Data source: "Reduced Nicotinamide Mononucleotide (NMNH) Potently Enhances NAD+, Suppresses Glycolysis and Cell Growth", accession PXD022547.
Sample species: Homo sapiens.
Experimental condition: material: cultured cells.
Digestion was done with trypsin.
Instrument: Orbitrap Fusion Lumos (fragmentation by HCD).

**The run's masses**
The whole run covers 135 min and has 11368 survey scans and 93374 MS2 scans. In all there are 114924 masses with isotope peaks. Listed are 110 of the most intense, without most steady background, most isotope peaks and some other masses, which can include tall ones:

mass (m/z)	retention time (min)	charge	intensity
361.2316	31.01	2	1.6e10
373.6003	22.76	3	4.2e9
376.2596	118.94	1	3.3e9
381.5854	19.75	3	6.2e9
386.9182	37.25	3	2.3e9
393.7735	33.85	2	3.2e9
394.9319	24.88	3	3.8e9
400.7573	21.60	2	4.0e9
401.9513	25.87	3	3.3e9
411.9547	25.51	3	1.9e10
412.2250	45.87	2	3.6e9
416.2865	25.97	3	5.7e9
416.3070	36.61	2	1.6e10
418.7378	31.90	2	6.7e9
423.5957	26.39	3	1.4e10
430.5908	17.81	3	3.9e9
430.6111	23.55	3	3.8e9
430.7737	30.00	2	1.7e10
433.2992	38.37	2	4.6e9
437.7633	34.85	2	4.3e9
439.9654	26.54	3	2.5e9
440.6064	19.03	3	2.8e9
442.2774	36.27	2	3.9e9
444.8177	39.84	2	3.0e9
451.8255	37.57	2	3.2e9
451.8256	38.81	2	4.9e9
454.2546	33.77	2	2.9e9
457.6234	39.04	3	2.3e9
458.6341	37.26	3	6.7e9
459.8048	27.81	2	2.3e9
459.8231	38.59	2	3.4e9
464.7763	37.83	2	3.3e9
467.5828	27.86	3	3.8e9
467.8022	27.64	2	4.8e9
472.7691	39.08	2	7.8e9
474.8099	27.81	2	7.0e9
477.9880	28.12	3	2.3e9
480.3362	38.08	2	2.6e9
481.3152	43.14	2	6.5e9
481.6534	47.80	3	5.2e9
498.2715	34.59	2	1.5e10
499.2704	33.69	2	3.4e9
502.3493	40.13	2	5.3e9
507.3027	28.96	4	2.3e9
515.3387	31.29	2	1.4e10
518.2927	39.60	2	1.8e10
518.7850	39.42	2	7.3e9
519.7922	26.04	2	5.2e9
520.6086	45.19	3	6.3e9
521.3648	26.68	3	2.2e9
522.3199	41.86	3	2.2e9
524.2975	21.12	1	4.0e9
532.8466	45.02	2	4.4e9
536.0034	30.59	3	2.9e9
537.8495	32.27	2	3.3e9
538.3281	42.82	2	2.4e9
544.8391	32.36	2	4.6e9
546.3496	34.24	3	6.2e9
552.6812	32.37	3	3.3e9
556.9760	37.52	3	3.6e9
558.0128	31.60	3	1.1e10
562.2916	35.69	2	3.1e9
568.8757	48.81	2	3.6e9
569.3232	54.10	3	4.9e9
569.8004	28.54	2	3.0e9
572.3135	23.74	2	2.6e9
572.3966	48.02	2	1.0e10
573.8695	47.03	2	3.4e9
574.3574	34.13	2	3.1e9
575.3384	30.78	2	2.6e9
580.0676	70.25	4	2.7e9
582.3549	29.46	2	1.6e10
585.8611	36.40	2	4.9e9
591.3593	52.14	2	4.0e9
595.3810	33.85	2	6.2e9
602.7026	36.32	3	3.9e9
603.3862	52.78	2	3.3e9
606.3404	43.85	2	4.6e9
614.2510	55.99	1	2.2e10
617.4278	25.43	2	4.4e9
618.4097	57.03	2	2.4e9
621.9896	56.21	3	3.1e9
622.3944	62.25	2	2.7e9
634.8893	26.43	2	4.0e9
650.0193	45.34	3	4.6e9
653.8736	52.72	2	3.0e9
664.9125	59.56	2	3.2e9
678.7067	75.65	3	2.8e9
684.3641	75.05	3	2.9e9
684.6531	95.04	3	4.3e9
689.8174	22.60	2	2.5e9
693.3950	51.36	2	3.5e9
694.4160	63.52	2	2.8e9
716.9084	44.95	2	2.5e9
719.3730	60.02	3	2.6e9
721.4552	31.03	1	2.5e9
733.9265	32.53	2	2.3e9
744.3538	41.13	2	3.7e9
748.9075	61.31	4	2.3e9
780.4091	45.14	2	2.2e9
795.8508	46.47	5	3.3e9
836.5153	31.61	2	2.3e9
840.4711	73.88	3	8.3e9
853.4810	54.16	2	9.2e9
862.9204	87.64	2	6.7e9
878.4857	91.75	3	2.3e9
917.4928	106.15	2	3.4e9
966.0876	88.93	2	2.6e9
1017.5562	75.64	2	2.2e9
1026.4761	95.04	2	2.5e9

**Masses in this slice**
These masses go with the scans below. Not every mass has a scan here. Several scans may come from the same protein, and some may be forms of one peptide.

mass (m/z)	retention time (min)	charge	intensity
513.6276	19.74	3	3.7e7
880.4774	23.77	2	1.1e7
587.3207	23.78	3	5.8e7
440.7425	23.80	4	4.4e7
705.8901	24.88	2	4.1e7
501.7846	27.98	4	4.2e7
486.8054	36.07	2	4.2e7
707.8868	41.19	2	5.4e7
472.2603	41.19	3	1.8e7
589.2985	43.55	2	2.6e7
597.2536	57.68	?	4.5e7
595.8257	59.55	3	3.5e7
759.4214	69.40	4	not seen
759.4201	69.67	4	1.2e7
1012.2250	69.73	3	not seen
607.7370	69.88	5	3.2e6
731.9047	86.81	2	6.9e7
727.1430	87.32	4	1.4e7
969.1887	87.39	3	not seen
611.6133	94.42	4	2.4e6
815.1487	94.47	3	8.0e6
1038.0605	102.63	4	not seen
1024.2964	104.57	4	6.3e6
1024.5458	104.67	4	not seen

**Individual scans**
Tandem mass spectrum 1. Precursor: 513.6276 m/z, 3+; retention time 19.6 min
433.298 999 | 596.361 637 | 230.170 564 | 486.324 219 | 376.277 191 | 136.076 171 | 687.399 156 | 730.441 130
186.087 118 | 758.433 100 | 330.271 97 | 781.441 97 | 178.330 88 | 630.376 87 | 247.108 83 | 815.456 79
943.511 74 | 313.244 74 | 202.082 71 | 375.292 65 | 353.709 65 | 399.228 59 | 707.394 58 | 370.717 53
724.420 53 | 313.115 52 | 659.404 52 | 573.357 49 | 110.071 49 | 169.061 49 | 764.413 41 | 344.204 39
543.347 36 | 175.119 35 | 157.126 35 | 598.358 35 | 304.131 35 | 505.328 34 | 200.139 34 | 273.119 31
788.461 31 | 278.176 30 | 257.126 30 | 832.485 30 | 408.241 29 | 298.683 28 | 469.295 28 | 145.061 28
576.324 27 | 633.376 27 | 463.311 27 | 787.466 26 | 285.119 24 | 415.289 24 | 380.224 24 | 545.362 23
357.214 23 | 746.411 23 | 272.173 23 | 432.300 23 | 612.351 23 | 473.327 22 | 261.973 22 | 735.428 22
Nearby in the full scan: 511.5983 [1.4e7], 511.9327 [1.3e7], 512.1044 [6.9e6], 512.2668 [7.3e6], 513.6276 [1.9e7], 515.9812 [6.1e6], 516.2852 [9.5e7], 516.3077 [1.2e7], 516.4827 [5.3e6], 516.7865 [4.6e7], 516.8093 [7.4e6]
Explained peaks:
376.28,y1
433.30,y2
596.36,y3
298.68,y3²⁺
724.42,y4
781.44,y5
486.32,b2
573.36,b3
630.38,b4
687.40,b5
344.20,b5²⁺
758.43,b6
815.46,b7
943.51,b8
415.29,y2-H2O
707.39,y4-NH3
764.41,y5-NH3
469.30,b2-NH3
278.18,b3-H2O²⁺
370.72,b6-H2O²⁺
399.23,b7-H2O²⁺
330.27,a1
545.36,a3
659.40,a5
730.44,a6
787.47,a7
145.06,int SG
186.09,int GQ
202.08,int SGG
257.13,int AGQ
273.12,int QSG
136.08,imm Y
230.17,intact tag
Putative IDs:
* K(+229.16)QSGGAGQYGK(+229.16): 0.90
* (+229.16)-KQSGGAGQYGK(+229.16): 0.05
Too few site-determining ions to place the modification firmly.
From: Elongation factor G, mitochondrial (GFM1, Q96RP9)

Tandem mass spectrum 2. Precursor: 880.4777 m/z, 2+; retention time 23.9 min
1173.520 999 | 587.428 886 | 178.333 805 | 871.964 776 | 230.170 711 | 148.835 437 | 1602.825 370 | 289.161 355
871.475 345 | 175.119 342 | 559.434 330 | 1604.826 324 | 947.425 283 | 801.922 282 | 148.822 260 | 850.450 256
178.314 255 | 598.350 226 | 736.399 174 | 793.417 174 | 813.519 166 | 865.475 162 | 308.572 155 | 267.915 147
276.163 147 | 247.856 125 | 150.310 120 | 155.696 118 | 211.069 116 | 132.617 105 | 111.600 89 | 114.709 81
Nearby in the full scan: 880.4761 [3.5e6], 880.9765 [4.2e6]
Explained peaks:
175.12,y1
289.16,y2
947.43,y8
1173.52,y10
587.43,b1
813.52,b3
598.35,b7²⁺
736.40,b9²⁺
793.42,b10²⁺
559.43,a1
871.48,parent-H2O²⁺
871.96,parent-NH3²⁺
230.17,intact tag
Putative IDs:
* (+229.16)-K(+229.16)PEASHSFENR: 0.98
From: Isoform 2 of NADH dehydrogenase [ubiquinone] flavoprotein 3, mitochondrial (NDUFV3, P56181-2)

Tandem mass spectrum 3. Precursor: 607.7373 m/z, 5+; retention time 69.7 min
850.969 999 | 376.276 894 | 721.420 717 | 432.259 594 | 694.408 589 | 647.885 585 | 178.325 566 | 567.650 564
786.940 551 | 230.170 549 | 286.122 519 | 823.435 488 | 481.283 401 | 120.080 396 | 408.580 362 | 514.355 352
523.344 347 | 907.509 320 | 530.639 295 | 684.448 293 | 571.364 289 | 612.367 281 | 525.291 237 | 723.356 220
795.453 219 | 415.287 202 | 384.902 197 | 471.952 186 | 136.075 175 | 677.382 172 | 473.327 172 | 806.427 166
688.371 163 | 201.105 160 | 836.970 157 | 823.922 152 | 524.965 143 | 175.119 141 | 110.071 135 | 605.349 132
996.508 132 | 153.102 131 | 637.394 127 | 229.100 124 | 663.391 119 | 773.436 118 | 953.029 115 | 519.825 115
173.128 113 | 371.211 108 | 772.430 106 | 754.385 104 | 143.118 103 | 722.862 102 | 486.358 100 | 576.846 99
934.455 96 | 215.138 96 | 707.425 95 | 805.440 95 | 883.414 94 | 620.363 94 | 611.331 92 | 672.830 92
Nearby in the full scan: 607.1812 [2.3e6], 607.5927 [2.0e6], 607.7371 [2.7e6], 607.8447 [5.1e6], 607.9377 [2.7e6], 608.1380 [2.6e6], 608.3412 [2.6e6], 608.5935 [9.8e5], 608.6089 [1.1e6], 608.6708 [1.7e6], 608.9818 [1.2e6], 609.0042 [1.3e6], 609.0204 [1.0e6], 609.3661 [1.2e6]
Explained peaks:
376.28,y1
523.34,y2
637.39,y3
694.41,y4
611.33,y9²⁺
519.83,b5²⁺
576.85,b6²⁺
384.90,b6³⁺
612.37,b7²⁺
408.58,b7³⁺
647.89,b8²⁺
432.26,b8³⁺
721.42,b9²⁺
481.28,b9³⁺
786.94,b10²⁺
524.97,b10³⁺
850.97,b11²⁺
567.65,b11³⁺
907.51,b12²⁺
605.35,b12³⁺
620.36,y3-NH3
677.38,y4-NH3
805.44,y5-H2O
806.43,y5-NH3
201.11,int PM-CO
229.10,int PM
286.12,int PMG
110.07,imm H
120.08,imm F
230.17,intact tag
Putative IDs:
* (+229.16)-SK(+229.16)LNHNAAFMQIPMGLEGNFK(+229.16): 0.99
From: Elongation factor G, mitochondrial (GFM1, Q96RP9)

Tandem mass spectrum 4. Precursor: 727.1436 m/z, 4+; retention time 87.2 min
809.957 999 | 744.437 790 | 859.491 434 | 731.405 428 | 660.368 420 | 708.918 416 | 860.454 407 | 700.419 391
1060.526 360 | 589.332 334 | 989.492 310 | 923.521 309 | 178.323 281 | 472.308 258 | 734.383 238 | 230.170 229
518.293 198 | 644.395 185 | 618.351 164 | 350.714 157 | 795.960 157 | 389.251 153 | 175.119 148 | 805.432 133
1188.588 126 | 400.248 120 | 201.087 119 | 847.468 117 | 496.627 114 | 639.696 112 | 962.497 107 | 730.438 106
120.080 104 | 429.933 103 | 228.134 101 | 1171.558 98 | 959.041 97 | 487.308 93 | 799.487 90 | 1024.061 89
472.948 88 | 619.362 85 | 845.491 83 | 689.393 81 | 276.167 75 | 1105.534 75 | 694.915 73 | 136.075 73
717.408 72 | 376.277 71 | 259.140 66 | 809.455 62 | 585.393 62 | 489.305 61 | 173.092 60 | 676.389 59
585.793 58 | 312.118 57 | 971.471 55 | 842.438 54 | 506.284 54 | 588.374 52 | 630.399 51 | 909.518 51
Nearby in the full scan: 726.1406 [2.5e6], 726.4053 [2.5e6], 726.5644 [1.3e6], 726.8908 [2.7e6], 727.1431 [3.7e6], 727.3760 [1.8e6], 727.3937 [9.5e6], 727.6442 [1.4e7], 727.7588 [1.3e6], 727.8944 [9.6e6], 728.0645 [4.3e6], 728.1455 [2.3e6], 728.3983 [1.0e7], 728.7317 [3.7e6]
Explained peaks:
175.12,y1
276.17,y2
389.25,y3
518.29,y4
589.33,y5
660.37,y6
731.41,y7
860.45,y8
989.49,y9
1060.53,y10
1188.59,y11
472.31,b2
585.39,b3
700.42,b4
350.71,b4²⁺
799.49,b5
400.25,b5²⁺
644.40,b7²⁺
429.93,b7³⁺
708.92,b8²⁺
472.95,b8³⁺
744.44,b9²⁺
496.63,b9³⁺
809.96,b10²⁺
859.49,b11²⁺
923.52,b12²⁺
959.04,b13²⁺
639.70,b13³⁺
259.14,y2-NH3
842.44,y8-H2O
1171.56,y11-NH3
585.79,y11-H2O²⁺
173.09,int EA-CO
201.09,int EA
228.13,int NL
487.31,int K(+229.16)E
489.31,int MK(+229.16)
588.37,int VMK(+229.16)
618.35,int MK(+229.16)E
230.17,intact tag
Putative IDs:
* K(+229.16)NLDVMK(+229.16)EAMVQAEEAAAEITR: 0.70
* (+229.16)-KNLDVMK(+229.16)EAMVQAEEAAAEITR: 0.30
Too few site-determining ions to place the modification firmly.
From: Nucleolar protein 56 (NOP56, O00567)

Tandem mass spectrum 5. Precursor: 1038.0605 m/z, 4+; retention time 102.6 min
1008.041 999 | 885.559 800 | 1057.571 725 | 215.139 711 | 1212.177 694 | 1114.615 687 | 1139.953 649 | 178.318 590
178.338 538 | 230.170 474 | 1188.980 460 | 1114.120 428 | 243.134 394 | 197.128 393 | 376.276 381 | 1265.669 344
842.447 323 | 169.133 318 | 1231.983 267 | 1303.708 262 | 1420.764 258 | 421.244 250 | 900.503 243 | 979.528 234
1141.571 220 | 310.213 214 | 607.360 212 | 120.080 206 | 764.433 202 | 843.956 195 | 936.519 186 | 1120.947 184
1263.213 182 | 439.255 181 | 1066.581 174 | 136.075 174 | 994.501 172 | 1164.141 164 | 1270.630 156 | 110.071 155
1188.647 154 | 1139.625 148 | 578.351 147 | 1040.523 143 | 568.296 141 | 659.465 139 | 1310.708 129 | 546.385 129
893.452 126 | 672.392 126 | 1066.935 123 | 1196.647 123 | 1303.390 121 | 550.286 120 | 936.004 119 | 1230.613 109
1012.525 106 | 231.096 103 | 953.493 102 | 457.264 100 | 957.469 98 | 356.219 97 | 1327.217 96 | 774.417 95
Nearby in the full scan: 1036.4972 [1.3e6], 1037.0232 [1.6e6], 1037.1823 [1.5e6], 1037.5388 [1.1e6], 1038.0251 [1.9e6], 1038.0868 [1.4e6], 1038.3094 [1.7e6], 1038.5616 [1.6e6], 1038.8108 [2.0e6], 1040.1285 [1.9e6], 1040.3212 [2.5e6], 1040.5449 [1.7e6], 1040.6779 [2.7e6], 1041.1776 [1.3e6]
Explained peaks:
376.28,y1
546.39,y3
659.47,y4
885.56,y6
607.36,y9²⁺
843.96,y13²⁺
900.50,y14²⁺
936.00,y15²⁺
979.53,y16²⁺
1008.04,y17²⁺
1057.57,y18²⁺
1114.12,y19²⁺
1212.18,y21²⁺
1327.22,y23²⁺
1139.63,y28³⁺
1188.65,y29³⁺
243.13,b2
356.22,b3
457.26,b4
1310.71,b9
439.26,b4-H2O
568.30,b5-H2O
953.49,b15-NH3²⁺
215.14,a2
169.13,int PV-CO
197.13,int PV
231.10,int TE
310.21,int PVI
578.35,int GYK(+229.16)
120.08,imm F
136.08,imm Y
230.17,intact tag
1114.62,y19²⁺ 13C
1188.98,y29³⁺ 13C
Putative IDs:
* ELLTEFGYK(+229.16)GEETPVIVGSALC(+57.02)ALEGRDPELGLK(+229.16): 0.99
From: Elongation factor Tu, mitochondrial (TUFM, P49411)

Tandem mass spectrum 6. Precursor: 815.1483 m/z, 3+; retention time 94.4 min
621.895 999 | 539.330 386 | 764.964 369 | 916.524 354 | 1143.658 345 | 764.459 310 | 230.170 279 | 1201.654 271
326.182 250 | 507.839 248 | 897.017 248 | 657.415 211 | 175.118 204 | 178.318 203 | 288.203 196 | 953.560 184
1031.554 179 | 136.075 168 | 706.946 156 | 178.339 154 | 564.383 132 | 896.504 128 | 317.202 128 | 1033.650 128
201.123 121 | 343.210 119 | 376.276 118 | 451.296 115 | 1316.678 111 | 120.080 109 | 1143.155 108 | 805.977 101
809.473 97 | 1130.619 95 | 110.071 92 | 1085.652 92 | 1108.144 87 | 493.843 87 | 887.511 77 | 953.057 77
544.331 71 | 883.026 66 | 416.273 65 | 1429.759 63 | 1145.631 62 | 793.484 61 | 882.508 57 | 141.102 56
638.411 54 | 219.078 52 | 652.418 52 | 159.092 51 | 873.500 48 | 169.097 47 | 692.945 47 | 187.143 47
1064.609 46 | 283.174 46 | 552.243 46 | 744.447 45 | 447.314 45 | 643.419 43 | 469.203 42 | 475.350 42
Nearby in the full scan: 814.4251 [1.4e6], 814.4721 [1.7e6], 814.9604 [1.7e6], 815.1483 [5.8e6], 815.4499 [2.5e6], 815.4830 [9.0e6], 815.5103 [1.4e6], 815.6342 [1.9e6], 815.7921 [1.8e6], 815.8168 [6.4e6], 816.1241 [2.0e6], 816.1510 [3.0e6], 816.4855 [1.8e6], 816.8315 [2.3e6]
Explained peaks:
175.12,y1
343.21,y3
539.33,y5
652.42,y6
916.52,y8
1031.55,y9
1130.62,y10
1201.65,y11
1316.68,y12
1429.76,y13
317.20,b1
416.27,b2
544.33,b3
451.30,b4²⁺
507.84,b5²⁺
564.38,b6²⁺
621.90,b7²⁺
657.42,b8²⁺
706.95,b9²⁺
764.46,b10²⁺
896.50,b12²⁺
953.06,b13²⁺
326.18,y3-NH3
805.98,b11-H2O²⁺
887.51,b12-H2O²⁺
809.47,parent-NH3³⁺
141.10,int PA-CO
169.10,int PA
136.08,imm Y
230.17,intact tag
764.96,b10²⁺ 13C
Putative IDs:
* (+229.16)-SVQK(+229.16)LLDAVDTYIPVPAR: 0.99
From: Elongation factor Tu, mitochondrial (TUFM, P49411)

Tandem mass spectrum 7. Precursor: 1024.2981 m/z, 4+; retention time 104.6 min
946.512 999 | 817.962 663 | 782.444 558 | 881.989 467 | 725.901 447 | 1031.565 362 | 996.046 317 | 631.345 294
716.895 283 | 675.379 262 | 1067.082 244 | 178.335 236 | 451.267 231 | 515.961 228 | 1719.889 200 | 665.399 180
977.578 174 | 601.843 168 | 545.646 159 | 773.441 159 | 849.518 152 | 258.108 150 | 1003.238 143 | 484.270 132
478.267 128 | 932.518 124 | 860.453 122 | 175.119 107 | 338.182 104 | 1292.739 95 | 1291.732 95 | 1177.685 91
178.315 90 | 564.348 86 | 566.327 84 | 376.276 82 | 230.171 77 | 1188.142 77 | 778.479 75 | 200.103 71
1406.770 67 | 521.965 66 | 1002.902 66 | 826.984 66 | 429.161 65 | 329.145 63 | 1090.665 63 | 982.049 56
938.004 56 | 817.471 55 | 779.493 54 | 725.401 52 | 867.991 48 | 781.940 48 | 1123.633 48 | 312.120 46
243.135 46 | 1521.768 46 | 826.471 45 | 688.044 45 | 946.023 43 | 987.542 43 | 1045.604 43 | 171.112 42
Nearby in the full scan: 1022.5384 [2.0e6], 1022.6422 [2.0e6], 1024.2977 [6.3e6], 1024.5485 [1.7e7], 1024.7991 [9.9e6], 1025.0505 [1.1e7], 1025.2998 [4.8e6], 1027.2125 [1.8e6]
Explained peaks:
175.12,y1
338.18,y2
451.27,y3
564.35,y4
665.40,y5
778.48,y6
849.52,y7
977.58,y8
1090.67,y9
1177.69,y10
1291.73,y11
1406.77,y12
1719.89,y15
860.45,y15²⁺
566.33,b6²⁺
601.84,b7²⁺
675.38,b8²⁺
725.90,b9²⁺
782.44,b10²⁺
817.96,b11²⁺
881.99,b12²⁺
946.51,b13²⁺
996.05,b14²⁺
1031.57,b15²⁺
1067.08,b16²⁺
1123.63,b17²⁺
1188.14,b18²⁺
716.90,b9-H2O²⁺
773.44,b10-H2O²⁺
938.00,b13-NH3²⁺
987.54,b14-NH3²⁺
171.11,int VA
200.10,int AQ
243.14,int LE
258.11,int QE
329.15,int AQE
429.16,int PTDD
230.17,intact tag
1292.74,y11 13C
Putative IDs:
* (+229.16)-TGK(+229.16)QEEAFTLAQEVAALEPTDDNSLQALTILYR: 0.99
From: N-alpha-acetyltransferase 25, NatB auxiliary subunit (NAA25, Q14CX7)

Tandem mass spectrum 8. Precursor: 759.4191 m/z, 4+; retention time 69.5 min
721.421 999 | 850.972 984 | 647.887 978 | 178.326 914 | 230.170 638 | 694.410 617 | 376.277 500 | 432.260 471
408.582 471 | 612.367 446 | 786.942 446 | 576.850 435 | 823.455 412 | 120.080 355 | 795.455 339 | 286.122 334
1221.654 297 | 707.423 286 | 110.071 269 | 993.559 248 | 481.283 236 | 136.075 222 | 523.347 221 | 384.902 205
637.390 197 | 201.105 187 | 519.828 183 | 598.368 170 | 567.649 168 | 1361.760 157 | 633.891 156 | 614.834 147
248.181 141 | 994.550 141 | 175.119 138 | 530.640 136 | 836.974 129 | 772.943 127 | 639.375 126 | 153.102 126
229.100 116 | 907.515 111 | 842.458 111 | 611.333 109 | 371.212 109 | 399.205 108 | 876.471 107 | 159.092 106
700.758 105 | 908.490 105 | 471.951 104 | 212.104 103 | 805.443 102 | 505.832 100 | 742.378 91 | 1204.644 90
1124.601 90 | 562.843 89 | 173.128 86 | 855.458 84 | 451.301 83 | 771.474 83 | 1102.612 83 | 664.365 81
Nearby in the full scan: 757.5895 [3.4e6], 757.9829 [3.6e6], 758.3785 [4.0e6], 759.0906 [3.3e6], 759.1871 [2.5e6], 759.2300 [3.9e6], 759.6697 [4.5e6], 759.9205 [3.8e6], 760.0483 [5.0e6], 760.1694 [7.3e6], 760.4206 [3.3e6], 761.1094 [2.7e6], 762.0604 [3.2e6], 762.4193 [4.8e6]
The same neutral mass as scan 3, at another charge and at about the same time. The peaks in common include scan 3's b11²⁺, b11³⁺, b12²⁺, y1, y2, y3, y4 and y9²⁺.
Explained peaks:
376.28,y1
523.35,y2
637.39,y3
694.41,y4
823.46,y5
993.56,y7
1124.60,y8
1221.65,y9
611.33,y9²⁺
451.30,b4²⁺
519.83,b5²⁺
576.85,b6²⁺
384.90,b6³⁺
612.37,b7²⁺
408.58,b7³⁺
647.89,b8²⁺
432.26,b8³⁺
721.42,b9²⁺
481.28,b9³⁺
786.94,b10²⁺
850.97,b11²⁺
567.65,b11³⁺
907.52,b12²⁺
805.44,y5-H2O
639.38,b8-NH3²⁺
842.46,b11-NH3²⁺
201.11,int PM-CO
229.10,int PM
286.12,int PMG
399.21,int IPMG
110.07,imm H
120.08,imm F
230.17,intact tag
Putative IDs:
* (+229.16)-SK(+229.16)LNHNAAFMQIPMGLEGNFK(+229.16): 0.99
From: Elongation factor G, mitochondrial (GFM1, Q96RP9)

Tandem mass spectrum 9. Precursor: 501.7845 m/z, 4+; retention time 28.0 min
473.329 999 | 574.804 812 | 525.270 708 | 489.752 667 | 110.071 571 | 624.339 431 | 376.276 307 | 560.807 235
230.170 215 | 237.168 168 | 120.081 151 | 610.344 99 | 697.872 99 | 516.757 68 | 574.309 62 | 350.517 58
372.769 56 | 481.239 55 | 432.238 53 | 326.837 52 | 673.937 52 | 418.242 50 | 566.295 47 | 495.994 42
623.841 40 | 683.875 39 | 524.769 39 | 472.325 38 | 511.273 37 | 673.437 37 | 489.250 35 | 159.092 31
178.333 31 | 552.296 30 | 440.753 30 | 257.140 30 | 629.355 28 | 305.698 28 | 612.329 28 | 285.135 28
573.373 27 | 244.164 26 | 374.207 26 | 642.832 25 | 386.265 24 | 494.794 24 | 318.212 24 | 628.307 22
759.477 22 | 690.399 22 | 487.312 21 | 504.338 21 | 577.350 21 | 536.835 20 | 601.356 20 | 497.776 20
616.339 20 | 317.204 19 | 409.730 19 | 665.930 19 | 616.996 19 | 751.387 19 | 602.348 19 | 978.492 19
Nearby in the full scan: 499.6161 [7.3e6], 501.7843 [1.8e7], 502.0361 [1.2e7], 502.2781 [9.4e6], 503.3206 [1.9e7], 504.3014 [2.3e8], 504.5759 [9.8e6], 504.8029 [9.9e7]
Explained peaks:
376.28,y1
473.33,y2
237.17,y2²⁺
305.70,y3²⁺
629.36,b3
432.24,b5²⁺
978.49,b6
489.75,b6²⁺
326.84,b6³⁺
525.27,b7²⁺
350.52,b7³⁺
574.80,b8²⁺
624.34,b9²⁺
697.87,b10²⁺
511.27,b11³⁺
612.33,b3-NH3
481.24,b6-NH3²⁺
516.76,b7-NH3²⁺
566.30,b8-NH3²⁺
257.14,int FH-CO
285.14,int FH
110.07,imm H
120.08,imm F
230.17,intact tag
Putative IDs:
* (+229.16)-RENPHDAVVFHPK(+229.16): 0.99
From: Porphobilinogen deaminase (HMBS, P08397)

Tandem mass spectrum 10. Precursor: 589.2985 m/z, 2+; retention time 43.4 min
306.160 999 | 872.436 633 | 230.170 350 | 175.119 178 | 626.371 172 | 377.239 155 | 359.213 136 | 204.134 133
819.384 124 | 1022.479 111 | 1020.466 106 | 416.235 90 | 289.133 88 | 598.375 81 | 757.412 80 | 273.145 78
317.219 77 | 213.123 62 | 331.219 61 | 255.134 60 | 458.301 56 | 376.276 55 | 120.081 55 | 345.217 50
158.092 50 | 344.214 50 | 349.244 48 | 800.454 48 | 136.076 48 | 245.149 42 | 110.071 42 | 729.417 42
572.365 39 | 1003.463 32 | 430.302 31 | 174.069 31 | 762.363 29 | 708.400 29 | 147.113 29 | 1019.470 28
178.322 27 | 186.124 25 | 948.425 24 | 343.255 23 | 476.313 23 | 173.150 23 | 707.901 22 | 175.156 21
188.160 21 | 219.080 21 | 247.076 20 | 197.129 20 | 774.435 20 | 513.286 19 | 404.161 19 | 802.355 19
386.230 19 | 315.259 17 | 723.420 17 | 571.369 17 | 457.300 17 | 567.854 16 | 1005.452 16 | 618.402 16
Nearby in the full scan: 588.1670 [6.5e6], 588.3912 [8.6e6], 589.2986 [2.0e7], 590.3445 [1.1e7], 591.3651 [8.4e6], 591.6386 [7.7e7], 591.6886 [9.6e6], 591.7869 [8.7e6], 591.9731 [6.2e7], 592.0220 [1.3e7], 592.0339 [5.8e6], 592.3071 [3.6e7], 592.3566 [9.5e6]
Explained peaks:
175.12,y1
306.16,y2
762.36,y6
819.38,y7
359.21,b1
416.24,b2
513.29,b3
626.37,b4
757.41,b5
872.44,b6
158.09,y1-NH3
289.13,y2-NH3
404.16,y3-NH3
802.36,y7-NH3
331.22,a1
598.38,a4
729.42,a5
219.08,int MD-CO
247.08,int MD
230.17,intact tag
Putative IDs:
* (+229.16)-EGPLMDMR: 0.99
From: WD repeat-containing protein 55 (WDR55, Q9H6Y2)

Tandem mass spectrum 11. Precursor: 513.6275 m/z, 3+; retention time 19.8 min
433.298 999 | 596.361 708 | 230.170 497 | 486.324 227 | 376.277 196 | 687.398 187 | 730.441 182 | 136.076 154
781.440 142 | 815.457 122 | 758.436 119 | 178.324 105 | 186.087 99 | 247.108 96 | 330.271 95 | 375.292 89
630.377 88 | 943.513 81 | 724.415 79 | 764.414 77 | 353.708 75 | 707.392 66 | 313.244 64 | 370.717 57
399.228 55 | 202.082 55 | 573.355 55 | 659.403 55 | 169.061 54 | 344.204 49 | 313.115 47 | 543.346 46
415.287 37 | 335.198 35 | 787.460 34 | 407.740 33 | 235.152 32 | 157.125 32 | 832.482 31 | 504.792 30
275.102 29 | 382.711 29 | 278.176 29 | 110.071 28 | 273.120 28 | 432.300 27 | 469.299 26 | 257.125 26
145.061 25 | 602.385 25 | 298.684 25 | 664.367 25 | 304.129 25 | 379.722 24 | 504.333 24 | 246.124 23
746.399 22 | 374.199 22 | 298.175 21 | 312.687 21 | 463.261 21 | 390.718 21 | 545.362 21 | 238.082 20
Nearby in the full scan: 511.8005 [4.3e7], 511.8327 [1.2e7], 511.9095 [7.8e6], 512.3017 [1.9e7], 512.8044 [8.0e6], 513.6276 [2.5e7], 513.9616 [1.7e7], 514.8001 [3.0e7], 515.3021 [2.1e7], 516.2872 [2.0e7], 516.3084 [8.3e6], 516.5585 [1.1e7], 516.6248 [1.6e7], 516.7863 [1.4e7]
Same precursor as scan 1 and at about the same time. Shared peaks include that scan's b7, b8, y1, y2, y3, y3²⁺, y4 and y5.
Explained peaks:
376.28,y1
433.30,y2
596.36,y3
298.68,y3²⁺
724.42,y4
781.44,y5
486.32,b2
573.36,b3
630.38,b4
687.40,b5
344.20,b5²⁺
758.44,b6
379.72,b6²⁺
815.46,b7
943.51,b8
415.29,y2-H2O
707.39,y4-NH3
764.41,y5-NH3
382.71,y5-NH3²⁺
469.30,b2-NH3
235.15,b2-NH3²⁺
278.18,b3-H2O²⁺
335.20,b5-H2O²⁺
370.72,b6-H2O²⁺
399.23,b7-H2O²⁺
330.27,a1
545.36,a3
602.39,a4
659.40,a5
730.44,a6
787.46,a7
145.06,int SG
186.09,int GQ
202.08,int SGG
257.13,int AGQ
273.12,int QSG
136.08,imm Y
230.17,intact tag
Putative IDs:
* K(+229.16)QSGGAGQYGK(+229.16): 0.95
* (+229.16)-KQSGGAGQYGK(+229.16): 0.05
Too few site-determining ions to place the modification firmly.
From: Elongation factor G, mitochondrial (GFM1, Q96RP9)

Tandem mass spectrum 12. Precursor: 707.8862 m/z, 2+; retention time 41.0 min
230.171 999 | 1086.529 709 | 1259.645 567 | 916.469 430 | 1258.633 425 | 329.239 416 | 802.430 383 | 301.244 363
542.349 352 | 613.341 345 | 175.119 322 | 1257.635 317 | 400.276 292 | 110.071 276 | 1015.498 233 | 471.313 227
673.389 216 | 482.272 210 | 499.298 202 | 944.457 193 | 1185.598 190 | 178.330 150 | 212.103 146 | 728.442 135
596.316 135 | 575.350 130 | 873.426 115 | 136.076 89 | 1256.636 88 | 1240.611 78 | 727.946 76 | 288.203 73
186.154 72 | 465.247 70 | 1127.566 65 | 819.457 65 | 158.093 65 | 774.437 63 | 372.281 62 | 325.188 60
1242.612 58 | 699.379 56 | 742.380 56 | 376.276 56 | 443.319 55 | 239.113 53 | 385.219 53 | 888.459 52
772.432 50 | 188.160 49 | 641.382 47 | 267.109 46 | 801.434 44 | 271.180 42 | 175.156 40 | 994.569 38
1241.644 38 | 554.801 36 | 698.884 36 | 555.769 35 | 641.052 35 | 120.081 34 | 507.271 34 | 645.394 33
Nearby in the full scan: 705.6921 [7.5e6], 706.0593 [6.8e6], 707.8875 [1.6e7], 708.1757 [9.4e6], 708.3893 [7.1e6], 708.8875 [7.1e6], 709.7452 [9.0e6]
Explained peaks:
175.12,y1
288.20,y2
499.30,y4
613.34,y5
742.38,y6
873.43,y7
944.46,y8
1015.50,y9
1086.53,y10
329.24,b1
400.28,b2
471.31,b3
542.35,b4
673.39,b5
802.43,b6
916.47,b7
1127.57,b9
158.09,y1-NH3
271.18,y2-NH3
385.22,y3-NH3
482.27,y4-NH3
596.32,y5-NH3
301.24,a1
372.28,a2
443.32,a3
645.39,a5
774.44,a6
698.88,parent-H2O²⁺
699.38,parent-NH3²⁺
212.10,int NP
325.19,int PNL
230.17,intact tag
Putative IDs:
* (+229.16)-VAAAMENPNLR: 0.99
From: Cytosolic iron-sulfur assembly component 2A (CIAO2A, Q9H5X1)

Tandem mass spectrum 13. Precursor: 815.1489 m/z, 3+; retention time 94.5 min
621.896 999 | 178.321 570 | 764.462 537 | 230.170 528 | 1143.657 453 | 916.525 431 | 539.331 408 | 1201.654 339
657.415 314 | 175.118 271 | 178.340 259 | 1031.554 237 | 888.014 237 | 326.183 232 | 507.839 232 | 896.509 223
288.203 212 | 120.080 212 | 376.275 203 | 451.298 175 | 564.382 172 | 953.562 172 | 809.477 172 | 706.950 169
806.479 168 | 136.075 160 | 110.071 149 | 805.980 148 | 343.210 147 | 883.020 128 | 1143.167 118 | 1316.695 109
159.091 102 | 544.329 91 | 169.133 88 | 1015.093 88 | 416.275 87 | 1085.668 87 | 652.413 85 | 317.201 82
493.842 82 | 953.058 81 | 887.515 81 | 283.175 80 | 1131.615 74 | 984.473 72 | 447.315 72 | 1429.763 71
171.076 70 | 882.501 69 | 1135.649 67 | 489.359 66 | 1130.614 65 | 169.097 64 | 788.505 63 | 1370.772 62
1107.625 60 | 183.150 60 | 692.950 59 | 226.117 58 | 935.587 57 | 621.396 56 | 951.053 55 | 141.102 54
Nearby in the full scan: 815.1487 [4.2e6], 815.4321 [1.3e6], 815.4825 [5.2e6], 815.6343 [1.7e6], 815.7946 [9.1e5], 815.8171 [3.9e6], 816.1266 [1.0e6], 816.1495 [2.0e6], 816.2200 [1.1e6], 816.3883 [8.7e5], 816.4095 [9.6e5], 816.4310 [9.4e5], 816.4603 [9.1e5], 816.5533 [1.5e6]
Same precursor as scan 6 and at about the same time. The peaks in common include that scan's y5, y6, y8, y9, y10, y11, y12 and y13.
Explained peaks:
175.12,y1
343.21,y3
539.33,y5
652.41,y6
916.53,y8
1031.55,y9
1130.61,y10
1201.65,y11
1316.70,y12
1429.76,y13
317.20,b1
416.28,b2
544.33,b3
451.30,b4²⁺
507.84,b5²⁺
564.38,b6²⁺
621.90,b7²⁺
657.42,b8²⁺
706.95,b9²⁺
764.46,b10²⁺
896.51,b12²⁺
953.06,b13²⁺
326.18,y3-NH3
805.98,b11-H2O²⁺
806.48,b11-NH3²⁺
887.52,b12-H2O²⁺
809.48,parent-NH3³⁺
141.10,int PA-CO
169.10,int PA
136.08,imm Y
230.17,intact tag
953.56,b13²⁺ 13C
1131.62,y10 13C
Putative IDs:
* (+229.16)-SVQK(+229.16)LLDAVDTYIPVPAR: 0.99
From: Elongation factor Tu, mitochondrial (TUFM, P49411)

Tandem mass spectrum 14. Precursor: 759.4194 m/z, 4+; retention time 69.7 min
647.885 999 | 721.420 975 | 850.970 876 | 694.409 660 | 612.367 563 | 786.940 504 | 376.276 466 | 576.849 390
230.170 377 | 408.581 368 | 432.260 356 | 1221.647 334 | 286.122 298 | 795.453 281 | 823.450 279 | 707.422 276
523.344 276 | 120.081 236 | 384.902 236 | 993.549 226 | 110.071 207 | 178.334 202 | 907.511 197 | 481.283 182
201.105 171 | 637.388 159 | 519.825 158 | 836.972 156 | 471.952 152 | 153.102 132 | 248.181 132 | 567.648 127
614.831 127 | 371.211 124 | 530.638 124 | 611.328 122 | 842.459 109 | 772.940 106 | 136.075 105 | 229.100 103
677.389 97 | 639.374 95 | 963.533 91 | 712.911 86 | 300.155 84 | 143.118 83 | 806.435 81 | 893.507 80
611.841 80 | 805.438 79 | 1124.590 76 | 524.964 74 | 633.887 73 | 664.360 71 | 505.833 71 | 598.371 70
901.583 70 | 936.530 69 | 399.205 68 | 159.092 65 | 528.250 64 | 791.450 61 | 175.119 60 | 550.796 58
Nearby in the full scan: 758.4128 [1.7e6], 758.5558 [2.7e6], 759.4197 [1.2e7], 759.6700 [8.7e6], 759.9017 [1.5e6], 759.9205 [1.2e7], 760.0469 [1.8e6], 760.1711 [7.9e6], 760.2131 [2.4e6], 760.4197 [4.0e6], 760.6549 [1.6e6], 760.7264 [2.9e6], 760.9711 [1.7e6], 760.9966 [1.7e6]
The same precursor as scan 8 and at about the same time. Shared peaks include that scan's y2, y3, y4, y5, y7, y8, y9 and y9²⁺.
Explained peaks:
376.28,y1
523.34,y2
637.39,y3
694.41,y4
823.45,y5
936.53,y6
993.55,y7
1124.59,y8
1221.65,y9
611.33,y9²⁺
901.58,b4
519.83,b5²⁺
576.85,b6²⁺
384.90,b6³⁺
612.37,b7²⁺
408.58,b7³⁺
647.89,b8²⁺
432.26,b8³⁺
721.42,b9²⁺
481.28,b9³⁺
786.94,b10²⁺
524.96,b10³⁺
850.97,b11²⁺
567.65,b11³⁺
907.51,b12²⁺
677.39,y4-NH3
805.44,y5-H2O
639.37,b8-NH3²⁺
712.91,b9-NH3²⁺
842.46,b11-NH3²⁺
201.11,int PM-CO
229.10,int PM
286.12,int PMG
300.16,int GLE
399.21,int IPMG
528.25,int PMGLE
110.07,imm H
120.08,imm F
230.17,intact tag
806.44,y5-H2O 13C
Putative IDs:
* (+229.16)-SK(+229.16)LNHNAAFMQIPMGLEGNFK(+229.16): 0.99
From: Elongation factor G, mitochondrial (GFM1, Q96RP9)

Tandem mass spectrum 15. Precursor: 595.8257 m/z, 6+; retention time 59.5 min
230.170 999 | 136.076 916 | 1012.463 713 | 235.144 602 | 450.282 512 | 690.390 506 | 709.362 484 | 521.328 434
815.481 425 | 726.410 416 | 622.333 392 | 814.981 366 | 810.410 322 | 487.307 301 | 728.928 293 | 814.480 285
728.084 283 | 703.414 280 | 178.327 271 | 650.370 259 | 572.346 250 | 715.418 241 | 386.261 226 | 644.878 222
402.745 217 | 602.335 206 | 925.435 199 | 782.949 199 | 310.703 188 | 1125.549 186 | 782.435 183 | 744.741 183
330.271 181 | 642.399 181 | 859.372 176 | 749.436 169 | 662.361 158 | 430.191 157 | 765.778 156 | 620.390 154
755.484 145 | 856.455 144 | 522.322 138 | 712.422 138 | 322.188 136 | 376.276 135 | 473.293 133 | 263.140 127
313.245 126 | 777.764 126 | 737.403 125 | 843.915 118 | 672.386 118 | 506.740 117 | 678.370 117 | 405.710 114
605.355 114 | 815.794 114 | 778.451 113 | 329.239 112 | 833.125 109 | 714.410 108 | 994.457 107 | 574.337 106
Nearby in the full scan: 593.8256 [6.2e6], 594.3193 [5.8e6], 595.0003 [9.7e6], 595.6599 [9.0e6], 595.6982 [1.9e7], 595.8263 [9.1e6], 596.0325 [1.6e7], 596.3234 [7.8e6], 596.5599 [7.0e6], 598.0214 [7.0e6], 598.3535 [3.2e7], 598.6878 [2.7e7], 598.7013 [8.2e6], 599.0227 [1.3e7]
Explained peaks: no assignments
Putative IDs: unidentified

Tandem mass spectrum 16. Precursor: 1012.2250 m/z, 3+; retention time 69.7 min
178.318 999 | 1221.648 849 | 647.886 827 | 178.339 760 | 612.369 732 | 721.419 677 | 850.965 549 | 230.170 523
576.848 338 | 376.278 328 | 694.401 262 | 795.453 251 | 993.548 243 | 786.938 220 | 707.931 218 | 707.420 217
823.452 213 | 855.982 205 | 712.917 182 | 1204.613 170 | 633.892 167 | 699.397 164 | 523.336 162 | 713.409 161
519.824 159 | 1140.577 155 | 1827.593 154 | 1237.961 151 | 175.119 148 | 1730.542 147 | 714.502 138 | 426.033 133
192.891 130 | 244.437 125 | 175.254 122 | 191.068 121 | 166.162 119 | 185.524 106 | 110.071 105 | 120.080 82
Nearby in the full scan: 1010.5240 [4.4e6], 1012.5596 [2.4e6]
Same neutral mass as scan 3, at another charge and at about the same time. Shared peaks include scan 3's b7²⁺, b8²⁺, b9²⁺, b10²⁺, b11²⁺, y1, y2 and y4.
Explained peaks:
376.28,y1
523.34,y2
694.40,y4
823.45,y5
993.55,y7
1221.65,y9
519.82,b5²⁺
576.85,b6²⁺
612.37,b7²⁺
647.89,b8²⁺
721.42,b9²⁺
786.94,b10²⁺
850.97,b11²⁺
1204.61,y9-NH3
712.92,b9-NH3²⁺
110.07,imm H
120.08,imm F
230.17,intact tag
Putative IDs:
* (+229.16)-SK(+229.16)LNHNAAFMQIPMGLEGNFK(+229.16): 0.99
From: Elongation factor G, mitochondrial (GFM1, Q96RP9)

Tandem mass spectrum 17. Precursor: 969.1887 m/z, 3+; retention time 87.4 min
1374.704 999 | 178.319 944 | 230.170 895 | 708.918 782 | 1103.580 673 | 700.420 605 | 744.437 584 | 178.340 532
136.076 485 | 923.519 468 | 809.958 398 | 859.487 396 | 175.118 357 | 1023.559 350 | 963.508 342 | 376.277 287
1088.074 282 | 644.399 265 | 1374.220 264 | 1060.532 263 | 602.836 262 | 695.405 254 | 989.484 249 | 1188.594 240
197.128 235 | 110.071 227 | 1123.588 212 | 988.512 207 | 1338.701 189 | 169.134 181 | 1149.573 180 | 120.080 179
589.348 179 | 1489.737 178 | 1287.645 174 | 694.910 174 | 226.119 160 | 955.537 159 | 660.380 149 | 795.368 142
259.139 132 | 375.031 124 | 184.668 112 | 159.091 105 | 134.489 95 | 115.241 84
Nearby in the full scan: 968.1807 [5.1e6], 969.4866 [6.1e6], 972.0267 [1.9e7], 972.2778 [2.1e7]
Explained peaks:
175.12,y1
660.38,y6
989.48,y9
1060.53,y10
1188.59,y11
1287.65,y12
1489.74,y14
988.51,y16²⁺
1103.58,y18²⁺
700.42,b4
644.40,b7²⁺
708.92,b8²⁺
744.44,b9²⁺
809.96,b10²⁺
859.49,b11²⁺
923.52,b12²⁺
1023.56,b14²⁺
1088.07,b15²⁺
1123.59,b16²⁺
259.14,y2-NH3
963.51,parent-NH3³⁺
230.17,intact tag
Putative IDs:
* (+229.16)-KNLDVMK(+229.16)EAMVQAEEAAAEITR: 0.98
From: Nucleolar protein 56 (NOP56, O00567)

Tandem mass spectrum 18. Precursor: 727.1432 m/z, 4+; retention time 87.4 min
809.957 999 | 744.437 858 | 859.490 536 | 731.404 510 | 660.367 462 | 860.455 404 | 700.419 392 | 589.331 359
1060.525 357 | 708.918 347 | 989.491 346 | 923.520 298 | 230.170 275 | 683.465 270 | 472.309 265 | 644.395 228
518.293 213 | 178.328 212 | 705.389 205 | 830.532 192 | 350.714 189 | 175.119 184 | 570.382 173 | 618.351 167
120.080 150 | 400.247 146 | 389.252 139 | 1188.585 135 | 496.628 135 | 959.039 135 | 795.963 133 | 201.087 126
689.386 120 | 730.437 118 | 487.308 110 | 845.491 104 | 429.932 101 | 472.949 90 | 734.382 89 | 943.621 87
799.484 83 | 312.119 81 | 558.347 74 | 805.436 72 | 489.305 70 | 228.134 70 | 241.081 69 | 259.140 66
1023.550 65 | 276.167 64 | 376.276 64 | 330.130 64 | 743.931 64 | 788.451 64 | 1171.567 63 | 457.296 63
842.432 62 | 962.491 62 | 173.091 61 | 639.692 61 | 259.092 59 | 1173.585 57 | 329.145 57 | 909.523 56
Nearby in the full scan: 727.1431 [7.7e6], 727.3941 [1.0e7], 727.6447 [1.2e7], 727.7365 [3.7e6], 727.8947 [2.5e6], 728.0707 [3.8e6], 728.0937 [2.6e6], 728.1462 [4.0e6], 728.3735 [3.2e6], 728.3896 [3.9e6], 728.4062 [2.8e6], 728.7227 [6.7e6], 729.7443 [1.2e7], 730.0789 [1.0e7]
Same neutral mass as scan 17, at another charge and at about the same time. A modification may sit on another residue here, which would move the fragments between the two sites. The peaks in common include scan 17's b11²⁺, b12²⁺, b14²⁺, y1, y6, y9, y10 and y11.
Explained peaks:
175.12,y1
276.17,y2
389.25,y3
518.29,y4
589.33,y5
660.37,y6
731.40,y7
860.46,y8
989.49,y9
1060.53,y10
1188.59,y11
472.31,b2
700.42,b4
350.71,b4²⁺
799.48,b5
400.25,b5²⁺
644.40,b7²⁺
429.93,b7³⁺
708.92,b8²⁺
472.95,b8³⁺
744.44,b9²⁺
496.63,b9³⁺
809.96,b10²⁺
859.49,b11²⁺
923.52,b12²⁺
959.04,b13²⁺
639.69,b13³⁺
1023.55,b14²⁺
259.14,y2-NH3
842.43,y8-H2O
1171.57,y11-NH3
173.09,int EA-CO
201.09,int EA
228.13,int NL
241.08,int EE-H2O
259.09,int EE
312.12,int AEE-H2O
329.15,int QAE
330.13,int AEE
487.31,int K(+229.16)E
489.31,int MK(+229.16)
558.35,int K(+229.16)EA
618.35,int MK(+229.16)E
689.39,int MK(+229.16)EA
230.17,intact tag
Putative IDs:
* K(+229.16)NLDVMK(+229.16)EAMVQAEEAAAEITR: 0.70
* (+229.16)-KNLDVMK(+229.16)EAMVQAEEAAAEITR: 0.30
Too few site-determining ions to place the modification firmly.
From: Nucleolar protein 56 (NOP56, O00567)

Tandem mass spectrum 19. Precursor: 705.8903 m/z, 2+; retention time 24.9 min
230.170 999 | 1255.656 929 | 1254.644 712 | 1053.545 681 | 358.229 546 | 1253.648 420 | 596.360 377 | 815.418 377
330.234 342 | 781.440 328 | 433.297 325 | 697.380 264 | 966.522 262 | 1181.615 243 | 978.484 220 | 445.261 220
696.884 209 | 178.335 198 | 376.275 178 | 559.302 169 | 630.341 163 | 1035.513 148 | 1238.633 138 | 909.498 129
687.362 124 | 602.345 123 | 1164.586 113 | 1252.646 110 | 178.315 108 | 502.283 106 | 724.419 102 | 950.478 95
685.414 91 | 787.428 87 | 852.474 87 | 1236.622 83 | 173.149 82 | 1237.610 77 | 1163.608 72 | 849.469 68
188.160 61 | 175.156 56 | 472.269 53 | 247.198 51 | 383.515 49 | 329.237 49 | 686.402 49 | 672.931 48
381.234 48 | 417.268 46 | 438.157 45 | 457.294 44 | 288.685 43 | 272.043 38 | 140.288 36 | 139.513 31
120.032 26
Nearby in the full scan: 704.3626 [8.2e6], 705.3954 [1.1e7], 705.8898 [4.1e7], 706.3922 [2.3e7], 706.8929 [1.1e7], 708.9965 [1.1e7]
Relative to scan 11, this peptide measures about 128.09 Da lighter. Recurring here: that scan's y1, y2, y3, y4 and y5. Shifted by that mass: scan 11's b2 to 358.23 (b1 here), b3 to 445.26 (b2 here), b4 to 502.28 (b3 here), b5 to 559.30 (b4 here), b6 to 630.34 (b5 here).
Explained peaks:
376.28,y1
433.30,y2
596.36,y3
724.42,y4
781.44,y5
852.47,y6
909.50,y7
966.52,y8
1053.55,y9
358.23,b1
445.26,b2
502.28,b3
559.30,b4
630.34,b5
687.36,b6
815.42,b7
978.48,b8
1035.51,b9
330.23,a1
417.27,a2
602.35,a5
787.43,a7
696.88,parent-H2O²⁺
697.38,parent-NH3²⁺
230.17,intact tag
Putative IDs:
* (+229.16)-QSGGAGQYGK(+229.16): 0.99
From: Elongation factor G, mitochondrial (GFM1, Q96RP9)

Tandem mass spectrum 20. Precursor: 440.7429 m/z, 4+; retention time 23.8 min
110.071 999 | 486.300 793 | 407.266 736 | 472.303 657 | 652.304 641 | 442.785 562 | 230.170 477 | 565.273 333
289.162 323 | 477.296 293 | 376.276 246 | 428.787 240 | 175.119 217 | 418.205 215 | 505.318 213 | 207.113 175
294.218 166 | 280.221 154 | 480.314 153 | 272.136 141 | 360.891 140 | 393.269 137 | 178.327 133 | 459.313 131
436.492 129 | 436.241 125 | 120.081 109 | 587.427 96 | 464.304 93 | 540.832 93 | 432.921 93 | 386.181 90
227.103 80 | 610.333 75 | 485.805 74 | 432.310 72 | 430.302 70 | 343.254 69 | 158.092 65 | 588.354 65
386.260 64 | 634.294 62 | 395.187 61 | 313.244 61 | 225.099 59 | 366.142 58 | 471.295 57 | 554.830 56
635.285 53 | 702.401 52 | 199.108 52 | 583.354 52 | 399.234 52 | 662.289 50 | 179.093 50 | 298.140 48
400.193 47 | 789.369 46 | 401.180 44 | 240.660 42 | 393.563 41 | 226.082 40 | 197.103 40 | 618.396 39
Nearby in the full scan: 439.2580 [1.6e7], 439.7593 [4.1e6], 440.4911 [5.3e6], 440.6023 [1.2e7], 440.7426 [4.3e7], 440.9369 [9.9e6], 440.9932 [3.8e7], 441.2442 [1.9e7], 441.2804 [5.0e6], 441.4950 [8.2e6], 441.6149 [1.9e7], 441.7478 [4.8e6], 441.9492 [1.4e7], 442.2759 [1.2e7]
Same neutral mass as scan 2, at another charge and at about the same time. Shared peaks include scan 2's b1, y1 and y2.
Explained peaks:
175.12,y1
289.16,y2
418.21,y3
565.27,y4
652.30,y5
789.37,y6
395.19,y6²⁺
587.43,b1
294.22,b1²⁺
407.27,b3²⁺
442.79,b4²⁺
486.30,b5²⁺
554.83,b6²⁺
399.23,b7³⁺
158.09,y1-NH3
272.14,y2-NH3
400.19,y3-H2O
401.18,y3-NH3
634.29,y5-H2O
635.29,y5-NH3
386.18,y6-H2O²⁺
477.30,b5-H2O²⁺
436.24,parent-H2O⁴⁺
436.49,parent-NH3⁴⁺
197.10,int SH-CO
199.11,int PE-CO
225.10,int SH
227.10,int PE
298.14,int PEA
110.07,imm H
120.08,imm F
230.17,intact tag
Putative IDs:
* (+229.16)-K(+229.16)PEASHSFENR: 0.99
From: Isoform 2 of NADH dehydrogenase [ubiquinone] flavoprotein 3, mitochondrial (NDUFV3, P56181-2)

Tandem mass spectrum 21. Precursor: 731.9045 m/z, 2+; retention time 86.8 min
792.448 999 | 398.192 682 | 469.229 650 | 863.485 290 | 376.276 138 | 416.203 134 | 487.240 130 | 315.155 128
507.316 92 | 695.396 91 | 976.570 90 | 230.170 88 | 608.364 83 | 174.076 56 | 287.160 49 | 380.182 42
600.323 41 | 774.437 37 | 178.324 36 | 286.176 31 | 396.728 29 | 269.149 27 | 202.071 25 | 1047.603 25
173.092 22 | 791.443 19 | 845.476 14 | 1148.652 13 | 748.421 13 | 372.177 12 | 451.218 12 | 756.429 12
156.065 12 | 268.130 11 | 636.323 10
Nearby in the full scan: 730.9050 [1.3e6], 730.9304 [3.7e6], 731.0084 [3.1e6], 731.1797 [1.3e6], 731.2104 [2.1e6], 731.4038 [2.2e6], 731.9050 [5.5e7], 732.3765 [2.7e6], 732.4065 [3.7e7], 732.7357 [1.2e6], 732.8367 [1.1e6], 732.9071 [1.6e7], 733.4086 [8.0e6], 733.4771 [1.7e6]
Explained peaks: no assignments
Putative IDs: no confident match

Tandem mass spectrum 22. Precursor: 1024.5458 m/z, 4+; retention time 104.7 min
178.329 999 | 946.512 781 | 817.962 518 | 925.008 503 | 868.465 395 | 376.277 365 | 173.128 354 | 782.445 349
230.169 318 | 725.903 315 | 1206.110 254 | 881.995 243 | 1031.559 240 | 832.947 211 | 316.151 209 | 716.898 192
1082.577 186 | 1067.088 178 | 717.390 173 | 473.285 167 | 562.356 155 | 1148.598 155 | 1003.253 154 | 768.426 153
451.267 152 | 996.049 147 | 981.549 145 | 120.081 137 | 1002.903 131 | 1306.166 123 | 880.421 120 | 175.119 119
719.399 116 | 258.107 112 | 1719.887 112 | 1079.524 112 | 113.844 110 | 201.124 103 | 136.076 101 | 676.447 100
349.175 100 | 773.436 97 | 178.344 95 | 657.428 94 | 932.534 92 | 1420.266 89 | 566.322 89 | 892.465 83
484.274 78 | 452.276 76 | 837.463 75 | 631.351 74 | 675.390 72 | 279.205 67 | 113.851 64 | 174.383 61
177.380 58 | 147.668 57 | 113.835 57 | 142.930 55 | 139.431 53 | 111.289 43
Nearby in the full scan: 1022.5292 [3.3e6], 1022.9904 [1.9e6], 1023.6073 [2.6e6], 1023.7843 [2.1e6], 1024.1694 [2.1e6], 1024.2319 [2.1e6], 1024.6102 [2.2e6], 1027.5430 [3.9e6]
Explained peaks:
175.12,y1
451.27,y3
1719.89,y15
566.32,b6²⁺
675.39,b8²⁺
725.90,b9²⁺
782.45,b10²⁺
817.96,b11²⁺
882.00,b12²⁺
946.51,b13²⁺
996.05,b14²⁺
1031.56,b15²⁺
1067.09,b16²⁺
716.90,b9-H2O²⁺
717.39,b9-NH3²⁺
773.44,b10-H2O²⁺
120.08,imm F
136.08,imm Y
230.17,intact tag
Putative IDs:
* (+229.16)-TGK(+229.16)QEEAFTLAQEVAALEPTDDNSLQALTILYR picked at isotope +1: 0.85
From: N-alpha-acetyltransferase 25, NatB auxiliary subunit (NAA25, Q14CX7)

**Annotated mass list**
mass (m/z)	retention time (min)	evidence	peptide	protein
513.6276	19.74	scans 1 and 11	K(+229.16)QSGGAGQYGK(+229.16) (site uncertain)	GFM1
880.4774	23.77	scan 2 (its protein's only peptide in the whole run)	(+229.16)-K(+229.16)PEASHSFENR	NDUFV3 (rests on one peptide)
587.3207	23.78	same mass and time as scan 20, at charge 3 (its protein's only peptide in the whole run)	(+229.16)-K(+229.16)PEASHSFENR	NDUFV3 (rests on one peptide)
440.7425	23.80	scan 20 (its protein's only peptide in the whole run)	(+229.16)-K(+229.16)PEASHSFENR	NDUFV3 (rests on one peptide)
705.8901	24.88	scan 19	(+229.16)-QSGGAGQYGK(+229.16)	GFM1
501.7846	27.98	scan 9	(+229.16)-RENPHDAVVFHPK(+229.16)	HMBS
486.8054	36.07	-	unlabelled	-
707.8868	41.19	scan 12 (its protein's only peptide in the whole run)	(+229.16)-VAAAMENPNLR	CIAO2A (rests on one peptide)
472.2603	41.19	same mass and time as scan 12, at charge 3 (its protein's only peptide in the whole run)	(+229.16)-VAAAMENPNLR	CIAO2A (rests on one peptide)
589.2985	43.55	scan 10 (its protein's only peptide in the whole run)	(+229.16)-EGPLMDMR	WDR55 (rests on one peptide)
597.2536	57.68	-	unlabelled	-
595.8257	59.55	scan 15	unlabelled	-
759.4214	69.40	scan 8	(+229.16)-SK(+229.16)LNHNAAFMQIPMGLEGNFK(+229.16)	GFM1
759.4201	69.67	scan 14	(+229.16)-SK(+229.16)LNHNAAFMQIPMGLEGNFK(+229.16)	GFM1
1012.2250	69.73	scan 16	(+229.16)-SK(+229.16)LNHNAAFMQIPMGLEGNFK(+229.16)	GFM1
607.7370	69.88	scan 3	(+229.16)-SK(+229.16)LNHNAAFMQIPMGLEGNFK(+229.16)	GFM1
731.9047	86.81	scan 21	unlabelled	-
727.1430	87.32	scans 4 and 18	K(+229.16)NLDVMK(+229.16)EAMVQAEEAAAEITR (site uncertain)	NOP56
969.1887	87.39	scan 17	(+229.16)-KNLDVMK(+229.16)EAMVQAEEAAAEITR	NOP56
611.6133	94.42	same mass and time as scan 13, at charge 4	(+229.16)-SVQK(+229.16)LLDAVDTYIPVPAR	TUFM
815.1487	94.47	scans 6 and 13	(+229.16)-SVQK(+229.16)LLDAVDTYIPVPAR	TUFM
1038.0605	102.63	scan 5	ELLTEFGYK(+229.16)GEETPVIVGSALC(+57.02)ALEGRDPELGLK(+229.16)	TUFM
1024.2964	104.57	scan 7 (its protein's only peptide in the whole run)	(+229.16)-TGK(+229.16)QEEAFTLAQEVAALEPTDDNSLQALTILYR	NAA25 (rests on one peptide)
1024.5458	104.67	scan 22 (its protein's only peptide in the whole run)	(+229.16)-TGK(+229.16)QEEAFTLAQEVAALEPTDDNSLQALTILYR picked at isotope +1	NAA25 (rests on one peptide)

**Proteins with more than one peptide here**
- Scans 1, 3, 8, 11, 14, 16 and 19: 3 peptides of Elongation factor G, mitochondrial (GFM1, Q96RP9). These scans cover residues 192-212 and 541-551 of its 751 residues.
- Scans 5, 6 and 13: 2 peptides of Elongation factor Tu, mitochondrial (TUFM, P49411). These scans cover residues 204-255 of its 455 residues.